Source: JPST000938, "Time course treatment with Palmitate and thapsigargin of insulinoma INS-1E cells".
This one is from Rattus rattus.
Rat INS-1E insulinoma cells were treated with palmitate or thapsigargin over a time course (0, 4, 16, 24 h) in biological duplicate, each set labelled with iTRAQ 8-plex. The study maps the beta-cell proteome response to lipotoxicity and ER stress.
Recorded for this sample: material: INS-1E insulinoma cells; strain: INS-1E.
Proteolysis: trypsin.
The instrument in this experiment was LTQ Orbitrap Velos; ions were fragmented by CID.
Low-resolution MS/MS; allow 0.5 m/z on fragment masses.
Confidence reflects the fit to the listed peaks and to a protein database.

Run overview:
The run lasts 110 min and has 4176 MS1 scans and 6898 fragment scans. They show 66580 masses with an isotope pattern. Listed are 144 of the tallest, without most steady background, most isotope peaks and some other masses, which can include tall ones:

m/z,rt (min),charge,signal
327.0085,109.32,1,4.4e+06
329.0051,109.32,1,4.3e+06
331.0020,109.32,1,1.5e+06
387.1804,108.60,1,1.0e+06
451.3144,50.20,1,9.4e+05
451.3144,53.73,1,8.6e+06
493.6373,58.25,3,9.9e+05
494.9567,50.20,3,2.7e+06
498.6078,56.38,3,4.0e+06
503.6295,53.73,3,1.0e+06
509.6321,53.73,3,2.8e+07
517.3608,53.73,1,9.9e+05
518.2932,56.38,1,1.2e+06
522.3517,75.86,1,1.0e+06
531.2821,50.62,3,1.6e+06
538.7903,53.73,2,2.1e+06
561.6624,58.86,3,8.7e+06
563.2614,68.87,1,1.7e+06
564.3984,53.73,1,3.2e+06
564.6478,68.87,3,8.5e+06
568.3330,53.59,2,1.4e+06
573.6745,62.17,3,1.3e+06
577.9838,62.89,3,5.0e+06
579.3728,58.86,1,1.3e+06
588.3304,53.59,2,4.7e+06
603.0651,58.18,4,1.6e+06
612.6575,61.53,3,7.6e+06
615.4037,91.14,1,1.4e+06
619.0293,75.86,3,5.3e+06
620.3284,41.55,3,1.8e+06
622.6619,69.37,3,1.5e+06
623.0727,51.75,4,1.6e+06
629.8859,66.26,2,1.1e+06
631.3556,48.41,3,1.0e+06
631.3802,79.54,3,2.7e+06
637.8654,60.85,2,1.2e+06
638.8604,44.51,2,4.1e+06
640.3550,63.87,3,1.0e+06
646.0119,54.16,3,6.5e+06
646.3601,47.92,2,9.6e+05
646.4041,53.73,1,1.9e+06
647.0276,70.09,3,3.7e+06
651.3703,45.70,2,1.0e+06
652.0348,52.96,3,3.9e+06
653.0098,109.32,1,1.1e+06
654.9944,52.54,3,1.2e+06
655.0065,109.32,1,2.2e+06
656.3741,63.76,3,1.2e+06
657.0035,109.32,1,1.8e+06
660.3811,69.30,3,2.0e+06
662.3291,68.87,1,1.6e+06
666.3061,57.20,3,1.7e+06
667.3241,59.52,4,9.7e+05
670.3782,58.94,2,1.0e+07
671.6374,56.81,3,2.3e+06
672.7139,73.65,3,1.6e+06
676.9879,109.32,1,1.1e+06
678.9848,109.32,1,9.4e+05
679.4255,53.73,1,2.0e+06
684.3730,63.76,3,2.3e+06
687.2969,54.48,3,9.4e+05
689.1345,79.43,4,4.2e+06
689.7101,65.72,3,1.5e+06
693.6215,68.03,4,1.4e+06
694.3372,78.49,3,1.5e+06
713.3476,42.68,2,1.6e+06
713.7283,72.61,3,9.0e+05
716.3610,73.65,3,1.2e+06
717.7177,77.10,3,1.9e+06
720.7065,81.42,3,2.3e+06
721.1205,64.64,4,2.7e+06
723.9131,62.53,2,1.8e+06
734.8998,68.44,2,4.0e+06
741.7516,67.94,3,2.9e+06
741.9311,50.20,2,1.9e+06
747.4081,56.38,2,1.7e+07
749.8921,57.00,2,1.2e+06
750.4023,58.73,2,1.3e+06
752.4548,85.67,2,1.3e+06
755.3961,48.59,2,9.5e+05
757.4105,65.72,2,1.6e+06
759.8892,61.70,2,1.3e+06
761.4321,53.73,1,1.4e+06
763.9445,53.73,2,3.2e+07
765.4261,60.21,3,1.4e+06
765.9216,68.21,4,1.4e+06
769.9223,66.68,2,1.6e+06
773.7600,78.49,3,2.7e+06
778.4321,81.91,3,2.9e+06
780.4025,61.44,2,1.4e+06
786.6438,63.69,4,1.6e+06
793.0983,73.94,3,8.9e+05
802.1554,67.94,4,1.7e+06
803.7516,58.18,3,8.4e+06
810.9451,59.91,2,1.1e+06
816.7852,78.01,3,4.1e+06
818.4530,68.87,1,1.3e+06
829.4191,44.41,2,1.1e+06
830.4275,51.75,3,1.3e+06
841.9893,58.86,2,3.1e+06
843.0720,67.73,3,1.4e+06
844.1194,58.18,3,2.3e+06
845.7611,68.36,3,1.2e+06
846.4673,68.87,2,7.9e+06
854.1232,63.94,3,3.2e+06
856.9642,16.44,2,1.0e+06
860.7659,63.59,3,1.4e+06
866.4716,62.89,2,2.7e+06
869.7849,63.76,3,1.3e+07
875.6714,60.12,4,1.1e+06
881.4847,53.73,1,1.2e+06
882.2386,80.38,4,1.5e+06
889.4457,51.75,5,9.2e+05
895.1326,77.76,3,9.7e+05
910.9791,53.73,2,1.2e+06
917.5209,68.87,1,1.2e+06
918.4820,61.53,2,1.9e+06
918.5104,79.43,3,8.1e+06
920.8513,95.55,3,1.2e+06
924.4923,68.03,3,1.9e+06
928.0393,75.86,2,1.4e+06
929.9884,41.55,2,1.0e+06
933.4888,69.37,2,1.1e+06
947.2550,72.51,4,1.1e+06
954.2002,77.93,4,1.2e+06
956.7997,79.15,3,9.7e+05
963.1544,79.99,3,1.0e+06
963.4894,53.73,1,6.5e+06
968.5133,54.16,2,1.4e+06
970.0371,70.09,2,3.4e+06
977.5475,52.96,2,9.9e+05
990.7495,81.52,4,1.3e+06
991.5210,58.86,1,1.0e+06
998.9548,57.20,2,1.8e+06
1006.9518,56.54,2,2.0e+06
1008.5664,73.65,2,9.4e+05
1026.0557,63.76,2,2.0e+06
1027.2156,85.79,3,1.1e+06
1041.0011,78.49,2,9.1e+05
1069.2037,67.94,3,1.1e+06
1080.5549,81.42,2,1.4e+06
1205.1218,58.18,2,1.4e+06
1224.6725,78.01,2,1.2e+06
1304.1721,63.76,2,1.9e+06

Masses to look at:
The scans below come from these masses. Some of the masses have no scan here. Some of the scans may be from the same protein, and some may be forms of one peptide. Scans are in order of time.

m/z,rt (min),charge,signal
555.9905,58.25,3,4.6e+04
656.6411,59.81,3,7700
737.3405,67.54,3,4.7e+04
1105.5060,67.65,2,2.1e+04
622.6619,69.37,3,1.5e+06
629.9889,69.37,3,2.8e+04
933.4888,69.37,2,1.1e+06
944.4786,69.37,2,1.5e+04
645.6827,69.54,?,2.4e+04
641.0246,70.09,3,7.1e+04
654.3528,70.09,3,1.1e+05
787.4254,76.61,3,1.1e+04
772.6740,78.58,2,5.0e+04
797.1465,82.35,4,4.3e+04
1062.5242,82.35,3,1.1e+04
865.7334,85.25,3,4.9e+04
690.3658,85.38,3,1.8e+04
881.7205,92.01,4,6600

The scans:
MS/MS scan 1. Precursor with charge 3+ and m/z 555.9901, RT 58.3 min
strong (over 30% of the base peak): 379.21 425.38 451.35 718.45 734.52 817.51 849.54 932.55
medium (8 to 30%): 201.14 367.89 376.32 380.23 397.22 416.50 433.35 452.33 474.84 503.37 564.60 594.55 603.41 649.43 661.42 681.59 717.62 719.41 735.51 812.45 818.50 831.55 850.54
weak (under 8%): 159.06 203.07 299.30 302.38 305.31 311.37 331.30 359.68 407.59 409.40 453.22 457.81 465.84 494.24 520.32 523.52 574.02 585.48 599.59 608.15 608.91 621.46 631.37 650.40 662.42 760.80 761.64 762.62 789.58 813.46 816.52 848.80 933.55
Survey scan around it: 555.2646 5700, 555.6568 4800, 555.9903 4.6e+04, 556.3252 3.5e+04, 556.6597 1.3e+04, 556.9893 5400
Rank 1: [iTRAQ8plex]-AGDLGVDLTS[Dehydrated]K[iTRAQ8plex] (prob. 0.50); or [iTRAQ8plex]-AGDLGVDLT[Dehydrated]SK[iTRAQ8plex] (prob. 0.40)
From: Electron transfer flavoprotein subunit beta (Etfb, Q68FU3, Rattus norvegicus)
Matched peaks, taking the likeliest candidate:
451.35 → y1
621.46 → y3
311.37 → y3^2
734.52 → y4
367.89 → y4^2
849.54 → y5
425.38 → y5^2
474.84 → y6^2
376.32 → b1
433.35 → b2
661.42 → b4
718.45 → b5
817.51 → b6
409.40 → b6^2
932.55 → b7
523.52 → b8^2
574.02 → b9^2
603.41 → y3-H2O
831.55 → y5-H2O
416.50 → y5-H2O^2
457.81 → b7-H2O^2
503.37 → y7^2 or y2-NH3
452.33 → y1+i
662.42 → b4+i
719.41 → b5+i
735.51 → y4+i
818.50 → b6+i
850.54 → y5+i
933.55 → b7+i

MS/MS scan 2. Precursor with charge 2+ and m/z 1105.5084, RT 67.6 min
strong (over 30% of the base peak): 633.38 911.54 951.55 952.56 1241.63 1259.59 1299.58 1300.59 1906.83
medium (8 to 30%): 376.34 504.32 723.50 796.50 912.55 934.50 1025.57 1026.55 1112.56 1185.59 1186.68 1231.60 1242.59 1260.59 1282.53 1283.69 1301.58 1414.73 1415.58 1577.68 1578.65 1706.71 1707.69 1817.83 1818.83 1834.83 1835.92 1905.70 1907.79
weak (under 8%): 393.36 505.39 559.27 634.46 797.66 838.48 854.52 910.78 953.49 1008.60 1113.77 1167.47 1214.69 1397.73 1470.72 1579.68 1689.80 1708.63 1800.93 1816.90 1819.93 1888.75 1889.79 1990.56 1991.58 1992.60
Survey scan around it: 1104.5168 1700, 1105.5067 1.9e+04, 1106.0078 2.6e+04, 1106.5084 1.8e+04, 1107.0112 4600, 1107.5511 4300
Rank 1: [iTRAQ8plex]-AQEYDNSFPNW[Dioxidation]EFAR (prob. 0.90)
From: Kinesin-like protein KIF2C (Kif2c, Q62909, Rattus norvegicus)
Matched peaks:
393.36 → y3
854.52 → y6
951.55 → y7
1185.59 → y9
1299.58 → y10
1414.73 → y11
1577.68 → y12
1706.71 → y13
1834.83 → y14
376.34 → b1
504.32 → b2
633.38 → b3
796.50 → b4
911.54 → b5
1025.57 → b6
1112.56 → b7
1259.59 → b8
1470.72 → b10
1817.83 → b12
934.50 → y7-NH3
1167.47 → y9-H2O
1282.53 → y10-NH3
1397.73 → y11-NH3
1689.80 → y13-NH3
1816.90 → y14-H2O
1008.60 → b6-NH3
1241.63 → b8-H2O
1800.93 → b12-NH3
1231.60 → a8
634.46 → b3+i
797.66 → b4+i
912.55 → b5+i
952.56 → y7+i
1026.55 → b6+i
1186.68 → y9+i
1260.59 → b8+i
1283.69 → y10-NH3+i
1300.59 → y10+i
1415.58 → y11+i
1578.65 → y12+i
1707.69 → y13+i
1818.83 → b12+i
1835.92 → y14+i

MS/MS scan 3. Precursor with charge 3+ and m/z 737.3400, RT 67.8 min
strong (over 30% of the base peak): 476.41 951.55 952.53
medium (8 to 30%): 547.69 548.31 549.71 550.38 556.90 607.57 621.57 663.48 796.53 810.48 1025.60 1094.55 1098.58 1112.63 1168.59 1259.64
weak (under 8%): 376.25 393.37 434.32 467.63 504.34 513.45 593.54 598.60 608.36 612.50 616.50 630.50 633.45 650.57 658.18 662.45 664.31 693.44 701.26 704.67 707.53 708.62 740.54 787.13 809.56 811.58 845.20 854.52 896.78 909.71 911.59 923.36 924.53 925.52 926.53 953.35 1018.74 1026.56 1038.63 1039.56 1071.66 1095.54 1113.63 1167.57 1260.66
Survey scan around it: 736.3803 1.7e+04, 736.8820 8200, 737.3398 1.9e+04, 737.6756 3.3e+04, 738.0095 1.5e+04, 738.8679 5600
Same neutral mass as scan 2, in a different charge state and at about the same time. Recurring here: that scan's b4, b5, b6, b7, b8, y3, y6 and y7.
Rank 1: [iTRAQ8plex]-AQEYDNSFPNW[Dioxidation]EFAR (prob. 0.85)
From: Kinesin-like protein KIF2C (Kif2c, Q62909, Rattus norvegicus)
Matched peaks:
393.37 → y3
740.54 → y5
854.52 → y6
951.55 → y7
1098.58 → y8
549.71 → y8^2
593.54 → y9^2
650.57 → y10^2
633.45 → b3
796.53 → b4
911.59 → b5
1025.60 → b6
1112.63 → b7
556.90 → b7^2
1259.64 → b8
630.50 → b8^2
1018.74 → b14^2
1168.59 → y9-NH3
1094.55 → b7-H2O
621.57 → b8-H2O^2
476.41 → a2 or y7^2
952.53 → y7+i
1026.56 → b6+i
1113.63 → b7+i
1260.66 → b8+i

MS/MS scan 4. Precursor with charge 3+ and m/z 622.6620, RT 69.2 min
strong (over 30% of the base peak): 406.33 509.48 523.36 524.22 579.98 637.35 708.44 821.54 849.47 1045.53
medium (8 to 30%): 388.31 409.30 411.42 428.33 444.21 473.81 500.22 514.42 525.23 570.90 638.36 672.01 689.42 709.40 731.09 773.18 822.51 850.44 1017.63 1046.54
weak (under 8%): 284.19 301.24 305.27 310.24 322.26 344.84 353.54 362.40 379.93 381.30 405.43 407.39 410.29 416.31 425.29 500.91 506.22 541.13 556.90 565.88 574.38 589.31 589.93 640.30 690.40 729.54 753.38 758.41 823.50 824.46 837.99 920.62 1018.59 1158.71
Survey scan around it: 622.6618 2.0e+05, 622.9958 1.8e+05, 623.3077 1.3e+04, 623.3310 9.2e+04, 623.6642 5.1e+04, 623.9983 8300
Rank 1: [iTRAQ8plex]-TPADC[Carbamidomethyl]PVIAIDSFR (prob. 0.99)
From: Endoplasmic reticulum resident protein 44 (Erp44, A6KJF6, Rattus norvegicus)
Matched peaks:
322.26 → y2
409.30 → y3
637.35 → y5
708.44 → y6
821.54 → y7
411.42 → y7^2
920.62 → y8
1017.63 → y9
509.48 → y9^2
589.31 → y10^2
731.09 → y13^2
406.33 → b1
574.38 → b3
689.42 → b4
849.47 → b5
473.81 → b6^2
1045.53 → b7
523.36 → b7^2
1158.71 → b8
579.98 → b8^2
672.01 → b10^2
729.54 → b11^2
773.18 → b12^2
305.27 → y2-NH3
506.22 → y4-H2O
514.42 → b7-H2O^2
570.90 → b8-H2O^2
407.39 → b1+i
410.29 → y3+i
638.36 → y5+i
709.40 → y6+i
822.51 → y7+i
850.44 → b5+i
1018.59 → y9+i
1046.54 → b7+i

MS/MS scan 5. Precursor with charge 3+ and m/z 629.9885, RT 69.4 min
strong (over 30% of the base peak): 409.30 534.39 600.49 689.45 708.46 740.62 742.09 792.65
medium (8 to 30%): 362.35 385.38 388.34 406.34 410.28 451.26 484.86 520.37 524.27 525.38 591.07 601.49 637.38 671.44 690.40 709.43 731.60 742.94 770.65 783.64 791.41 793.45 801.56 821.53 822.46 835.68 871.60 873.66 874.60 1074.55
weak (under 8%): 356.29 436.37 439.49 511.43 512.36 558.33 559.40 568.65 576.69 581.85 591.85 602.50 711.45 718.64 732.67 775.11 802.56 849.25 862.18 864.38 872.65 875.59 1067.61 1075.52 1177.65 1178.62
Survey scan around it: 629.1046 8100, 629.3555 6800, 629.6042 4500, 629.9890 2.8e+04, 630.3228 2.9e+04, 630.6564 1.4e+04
Compared with scan 4, the neutral mass is about 21.98 Da heavier. Shared peaks include that scan's b1, y3, y5, y6 and y7. Shifted by that mass, divided by the ion's charge: scan 4's b4 to 711.45, b5 to 871.60, b7 to 1067.61, b7^2 to 534.39, b8^2 to 591.07.
Rank 1: [iTRAQ8plex]-TPADC[Carbamidomethyl]PVIAIDSFR + a sodium ion in place of a proton (+21.982 Da) (site open) (prob. 0.90)
From: Endoplasmic reticulum resident protein 44 (Erp44, A6KJF6, Rattus norvegicus)
Matched peaks:
409.30 → y3
524.27 → y4
637.38 → y5
708.46 → y6
821.53 → y7
1177.65 → y10
742.09 → y13^2
406.34 → b1
711.45 → b4
871.60 → b5
1067.61 → b7
534.39 → b7^2
591.07 → b8^2
740.62 → b11^2
581.85 → b8-H2O^2
731.60 → b11-H2O^2
775.11 → b12-H2O^2
410.28 → y3+i
709.43 → y6+i
822.46 → y7+i
872.65 → b5+i
1178.62 → y10+i

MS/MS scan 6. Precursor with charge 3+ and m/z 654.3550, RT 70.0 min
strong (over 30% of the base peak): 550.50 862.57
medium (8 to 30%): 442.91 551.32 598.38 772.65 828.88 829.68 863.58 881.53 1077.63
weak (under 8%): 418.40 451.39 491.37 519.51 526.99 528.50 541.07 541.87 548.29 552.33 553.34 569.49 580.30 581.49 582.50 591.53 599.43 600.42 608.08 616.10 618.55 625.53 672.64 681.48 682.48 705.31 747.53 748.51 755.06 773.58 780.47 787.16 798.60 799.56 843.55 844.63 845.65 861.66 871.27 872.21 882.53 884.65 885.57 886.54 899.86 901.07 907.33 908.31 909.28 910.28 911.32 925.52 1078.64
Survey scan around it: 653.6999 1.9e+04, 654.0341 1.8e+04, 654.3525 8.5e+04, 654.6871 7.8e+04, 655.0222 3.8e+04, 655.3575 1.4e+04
Rank 1: [iTRAQ8plex]-LTVEDPVTVEYITR with a sodium ion in place of a proton (+21.982 Da) (unlocalised) (prob. 0.90)
From: Proteasome subunit alpha type (Psma7, A0A8I6ASC7, Rattus norvegicus)
Matched peaks:
681.48 → y5
780.47 → y6
881.53 → y7
1077.63 → y9
772.65 → y13^2
418.40 → b1
618.55 → b3
747.53 → b4
442.91 → b5^2
843.55 → b12^2
682.48 → y5+i
748.51 → b4+i
882.53 → y7+i
1078.64 → y9+i

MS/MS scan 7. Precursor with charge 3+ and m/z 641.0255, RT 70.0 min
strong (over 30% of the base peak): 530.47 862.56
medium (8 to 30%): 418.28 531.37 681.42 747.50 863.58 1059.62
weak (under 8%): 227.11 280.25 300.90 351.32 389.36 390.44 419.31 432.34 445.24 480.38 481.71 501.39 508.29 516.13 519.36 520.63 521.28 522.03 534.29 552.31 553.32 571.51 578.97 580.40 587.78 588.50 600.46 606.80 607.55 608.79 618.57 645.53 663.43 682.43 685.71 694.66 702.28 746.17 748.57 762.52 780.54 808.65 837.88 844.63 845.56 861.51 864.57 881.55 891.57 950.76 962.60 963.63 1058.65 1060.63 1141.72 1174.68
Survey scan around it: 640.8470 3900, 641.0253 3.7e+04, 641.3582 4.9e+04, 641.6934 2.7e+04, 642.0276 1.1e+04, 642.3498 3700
Compared with scan 6, this peptide measures about 39.99 Da lighter. Shared peaks include scan 6's b1, b4 and y5.
Rank 1: [iTRAQ8plex]-LTVEDPVT[Dehydrated]VEYITR (prob. 0.85)
From: Proteasome subunit alpha type (Psma7, A0A8I6ASC7, Rattus norvegicus)
Matched peaks:
552.31 → y4
681.42 → y5
432.34 → y7^2
962.60 → y8
481.71 → y8^2
1059.62 → y9
530.47 → y9^2
1174.68 → y10
587.78 → y10^2
418.28 → b1
519.36 → b2
747.50 → b4
862.56 → b5
1058.65 → b7
1141.72 → b8
571.51 → b8^2
534.29 → y4-H2O
663.43 → y5-H2O
762.52 → y6-H2O
501.39 → b2-H2O
600.46 → b3-H2O
419.31 → b1+i
553.32 → y4+i
682.43 → y5+i
748.57 → b4+i
963.63 → y8+i
1060.63 → y9+i

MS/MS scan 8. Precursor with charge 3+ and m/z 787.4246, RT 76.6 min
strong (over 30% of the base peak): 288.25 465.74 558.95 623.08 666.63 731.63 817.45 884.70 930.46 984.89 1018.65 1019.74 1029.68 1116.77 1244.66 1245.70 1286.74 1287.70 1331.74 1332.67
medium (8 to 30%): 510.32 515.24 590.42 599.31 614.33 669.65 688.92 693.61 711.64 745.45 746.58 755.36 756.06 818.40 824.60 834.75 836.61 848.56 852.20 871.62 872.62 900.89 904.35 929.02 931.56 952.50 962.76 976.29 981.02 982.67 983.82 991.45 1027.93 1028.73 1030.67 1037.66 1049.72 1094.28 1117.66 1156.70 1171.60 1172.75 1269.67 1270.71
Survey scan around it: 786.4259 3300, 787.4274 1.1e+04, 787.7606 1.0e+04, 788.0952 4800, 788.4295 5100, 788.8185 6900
Rank 1: [iTRAQ8plex]-GPTEQLVSPEPEVYEILR (prob. 0.99)
From: Protein phosphatase 1B (Ppm1b, P35815, Rattus norvegicus)
Matched peaks:
288.25 → y2
1018.65 → y8
1244.66 → y10
623.08 → y10^2
1331.74 → y11
666.63 → y11^2
836.61 → y14^2
900.89 → y15^2
817.45 → b5
930.46 → b6
1029.68 → b7
1116.77 → b8
834.75 → b13^2
711.64 → b11-H2O^2
931.56 → b6+i
1030.67 → b7+i
1117.66 → b8+i
1332.67 → y11+i

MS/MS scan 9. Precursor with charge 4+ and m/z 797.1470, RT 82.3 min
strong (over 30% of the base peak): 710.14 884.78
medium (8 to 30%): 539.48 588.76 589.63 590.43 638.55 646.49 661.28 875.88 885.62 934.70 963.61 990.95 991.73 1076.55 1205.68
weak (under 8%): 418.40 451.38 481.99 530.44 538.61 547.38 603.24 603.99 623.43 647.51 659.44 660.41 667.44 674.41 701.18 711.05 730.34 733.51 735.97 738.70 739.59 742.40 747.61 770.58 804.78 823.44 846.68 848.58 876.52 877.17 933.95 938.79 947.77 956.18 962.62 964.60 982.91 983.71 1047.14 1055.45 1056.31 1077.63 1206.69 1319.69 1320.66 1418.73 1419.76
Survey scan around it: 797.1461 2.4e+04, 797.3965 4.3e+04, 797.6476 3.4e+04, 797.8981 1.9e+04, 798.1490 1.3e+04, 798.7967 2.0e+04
Rank 1: [iTRAQ8plex]-LEVSDDLENVC[Carbamidomethyl]NW[Dioxidation]VVDTC[Carbamidomethyl]LHK[iTRAQ8plex] (prob. 0.90)
From: Protein phosphatase 1B (Ppm1b, P35815, Rattus norvegicus)
Matched peaks:
451.38 → y1
962.62 → y5
539.48 → y6^2
588.76 → y7^2
638.55 → y8^2
884.78 → y11^2
933.95 → y12^2
990.95 → y13^2
661.28 → y13^3
418.40 → b1
547.38 → b2
646.49 → b3
733.51 → b4
848.58 → b5
963.61 → b6
1076.55 → b7
1205.68 → b8
1319.69 → b9
1418.73 → b10
710.14 → b10^2
956.18 → b13^2
875.88 → y11-NH3^2 or y11-H2O^2
647.51 → b3+i
964.60 → b6+i
1206.69 → b8+i
1320.66 → b9+i
1419.76 → b10+i

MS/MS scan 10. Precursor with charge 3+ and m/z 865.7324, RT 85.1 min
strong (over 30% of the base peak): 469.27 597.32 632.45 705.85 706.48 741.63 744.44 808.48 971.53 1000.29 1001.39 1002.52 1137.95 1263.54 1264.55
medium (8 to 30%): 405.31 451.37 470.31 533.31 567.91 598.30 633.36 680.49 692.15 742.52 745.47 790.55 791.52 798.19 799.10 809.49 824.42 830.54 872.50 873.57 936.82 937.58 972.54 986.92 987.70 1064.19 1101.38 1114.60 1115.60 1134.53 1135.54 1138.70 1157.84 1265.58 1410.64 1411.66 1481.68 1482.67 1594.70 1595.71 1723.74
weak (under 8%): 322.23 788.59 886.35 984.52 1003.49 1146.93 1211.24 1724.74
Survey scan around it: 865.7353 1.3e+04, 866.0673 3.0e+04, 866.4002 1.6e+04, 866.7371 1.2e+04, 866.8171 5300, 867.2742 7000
Rank 1: [iTRAQ8plex]-M[Oxidation]ENEFYEFALEQFQFM[Oxidation]R (prob. 0.99)
From: Heparan sulfate 2-O-sulfotransferase 1 (Hs2st1, G3V7N0, Rattus norvegicus)
Matched peaks:
322.23 → y2
469.27 → y3
597.32 → y4
744.44 → y5
872.50 → y6
1114.60 → y8
886.35 → y13^2
824.42 → b4
971.53 → b5
1134.53 → b6
567.91 → b6^2
1263.54 → b7
632.45 → b7^2
1410.64 → b8
705.85 → b8^2
1481.68 → b9
741.63 → b9^2
1594.70 → b10
798.19 → b10^2
1723.74 → b11
1000.29 → b13^2
1064.19 → b14^2
1137.95 → b15^2
1211.24 → b16^2
984.52 → y7-NH3
470.31 → y3+i
598.30 → y4+i
745.47 → y5+i
873.57 → y6+i
972.54 → b5+i
1115.60 → y8+i
1135.54 → b6+i
1264.55 → b7+i
1411.66 → b8+i
1482.67 → b9+i
1595.71 → b10+i
1724.74 → b11+i

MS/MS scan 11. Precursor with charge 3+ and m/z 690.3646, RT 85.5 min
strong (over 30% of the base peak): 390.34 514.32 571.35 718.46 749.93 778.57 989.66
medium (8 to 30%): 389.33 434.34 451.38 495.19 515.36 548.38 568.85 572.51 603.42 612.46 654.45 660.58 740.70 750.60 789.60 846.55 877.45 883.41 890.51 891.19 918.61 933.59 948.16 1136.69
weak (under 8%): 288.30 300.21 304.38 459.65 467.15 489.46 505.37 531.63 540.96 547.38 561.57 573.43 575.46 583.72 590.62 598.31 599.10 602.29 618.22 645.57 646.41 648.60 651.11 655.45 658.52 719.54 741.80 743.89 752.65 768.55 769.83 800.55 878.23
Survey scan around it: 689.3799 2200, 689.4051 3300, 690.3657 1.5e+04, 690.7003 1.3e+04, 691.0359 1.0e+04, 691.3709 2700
Rank 1: [iTRAQ8plex]-ELLEEAFSQFGPIER (prob. 0.99)
From: Splicing factor proline and glutamine rich (Sfpq, A0ABZ3NND6, Rattus norvegicus)
Matched peaks:
304.38 → y2
514.32 → y4
571.35 → y5
718.46 → y6
846.55 → y7
933.59 → y8
540.96 → y9^2
434.34 → b1
547.38 → b2
660.58 → b3
789.60 → b4
918.61 → b5
989.66 → b6
1136.69 → b7
568.85 → b7^2
612.46 → b8^2
749.93 → b10^2
778.57 → b11^2
883.41 → b13^2
948.16 → b14^2
603.42 → b8-H2O^2
515.36 → y4+i
572.51 → y5+i
719.54 → y6+i

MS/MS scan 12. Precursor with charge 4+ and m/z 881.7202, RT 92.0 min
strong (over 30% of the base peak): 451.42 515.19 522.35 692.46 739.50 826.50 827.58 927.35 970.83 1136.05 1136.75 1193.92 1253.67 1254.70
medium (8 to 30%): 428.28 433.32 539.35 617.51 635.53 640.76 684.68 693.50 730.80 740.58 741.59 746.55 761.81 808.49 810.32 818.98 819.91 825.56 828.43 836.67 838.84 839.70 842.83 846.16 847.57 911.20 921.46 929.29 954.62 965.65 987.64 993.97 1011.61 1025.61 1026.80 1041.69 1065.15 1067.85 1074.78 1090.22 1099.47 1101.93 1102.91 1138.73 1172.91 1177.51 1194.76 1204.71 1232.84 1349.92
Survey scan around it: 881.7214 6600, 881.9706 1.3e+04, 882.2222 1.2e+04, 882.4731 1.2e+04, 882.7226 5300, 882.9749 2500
Rank 1: [iTRAQ8plex]-SM[Oxidation]TVSPSQDPSFSGLNQLFLIDFGLAK[iTRAQ8plex] (prob. 0.99)
From: Isoform 2 of Casein kinase I isoform alpha (Csnk1a1, P97633-2, Rattus norvegicus)
Matched peaks:
451.42 → y1
522.35 → y2
635.53 → y3
692.46 → y4
839.70 → y5
954.62 → y6
1067.85 → y7
927.35 → y14^2
970.83 → y15^2
1136.05 → y18^2
1193.92 → y19^2
1349.92 → y22^2
539.35 → b2
739.50 → b4
826.50 → b5
1138.73 → b8
1253.67 → b9
836.67 → b13^2
921.46 → b15^2
1172.91 → b19^2
617.51 → y3-H2O
808.49 → b5-H2O
1090.22 → b18-H2O^2
693.50 → y4+i
740.58 → b4+i
827.58 → b5+i
1254.70 → b9+i

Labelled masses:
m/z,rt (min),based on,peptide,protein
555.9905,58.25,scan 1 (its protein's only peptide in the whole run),[iTRAQ8plex]-AGDLGVDLTS[Dehydrated]K[iTRAQ8plex] (site uncertain),Etfb (rests on one peptide)
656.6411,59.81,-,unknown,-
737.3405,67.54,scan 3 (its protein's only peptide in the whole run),[iTRAQ8plex]-AQEYDNSFPNW[Dioxidation]EFAR,Kif2c (rests on one peptide)
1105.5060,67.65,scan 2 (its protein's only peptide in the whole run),[iTRAQ8plex]-AQEYDNSFPNW[Dioxidation]EFAR,Kif2c (rests on one peptide)
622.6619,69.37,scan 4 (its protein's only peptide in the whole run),[iTRAQ8plex]-TPADC[Carbamidomethyl]PVIAIDSFR,Erp44 (rests on one peptide)
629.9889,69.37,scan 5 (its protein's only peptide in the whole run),"[iTRAQ8plex]-TPADC[Carbamidomethyl]PVIAIDSFR plus a sodium ion in place of a proton (+21.982 Da), site not determined",Erp44 (rests on one peptide)
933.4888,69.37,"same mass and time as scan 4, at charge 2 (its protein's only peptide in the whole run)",[iTRAQ8plex]-TPADC[Carbamidomethyl]PVIAIDSFR,Erp44 (rests on one peptide)
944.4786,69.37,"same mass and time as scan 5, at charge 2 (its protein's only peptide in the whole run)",[iTRAQ8plex]-TPADC[Carbamidomethyl]PVIAIDSFR with a sodium ion in place of a proton (+21.982 Da); the site is not settled,Erp44 (rests on one peptide)
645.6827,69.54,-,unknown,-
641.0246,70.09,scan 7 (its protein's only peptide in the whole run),[iTRAQ8plex]-LTVEDPVT[Dehydrated]VEYITR,Psma7 (rests on one peptide)
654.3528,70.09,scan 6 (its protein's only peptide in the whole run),"[iTRAQ8plex]-LTVEDPVTVEYITR and a sodium ion in place of a proton (+21.982 Da), position not fixed by the fragments",Psma7 (rests on one peptide)
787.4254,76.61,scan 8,[iTRAQ8plex]-GPTEQLVSPEPEVYEILR,Ppm1b
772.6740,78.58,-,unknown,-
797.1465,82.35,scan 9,[iTRAQ8plex]-LEVSDDLENVC[Carbamidomethyl]NW[Dioxidation]VVDTC[Carbamidomethyl]LHK[iTRAQ8plex],Ppm1b
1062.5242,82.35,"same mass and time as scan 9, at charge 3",[iTRAQ8plex]-LEVSDDLENVC[Carbamidomethyl]NW[Dioxidation]VVDTC[Carbamidomethyl]LHK[iTRAQ8plex],Ppm1b
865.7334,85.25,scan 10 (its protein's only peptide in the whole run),[iTRAQ8plex]-M[Oxidation]ENEFYEFALEQFQFM[Oxidation]R,Hs2st1 (rests on one peptide)
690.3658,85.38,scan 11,[iTRAQ8plex]-ELLEEAFSQFGPIER,Sfpq
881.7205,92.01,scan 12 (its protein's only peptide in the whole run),[iTRAQ8plex]-SM[Oxidation]TVSPSQDPSFSGLNQLFLIDFGLAK[iTRAQ8plex],Csnk1a1 (rests on one peptide)

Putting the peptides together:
- Scans 8 and 9: 2 peptides of Protein phosphatase 1B (Ppm1b, P35815, Rattus norvegicus). These scans cover residues 214-231 and 262-282 of its 390 residues.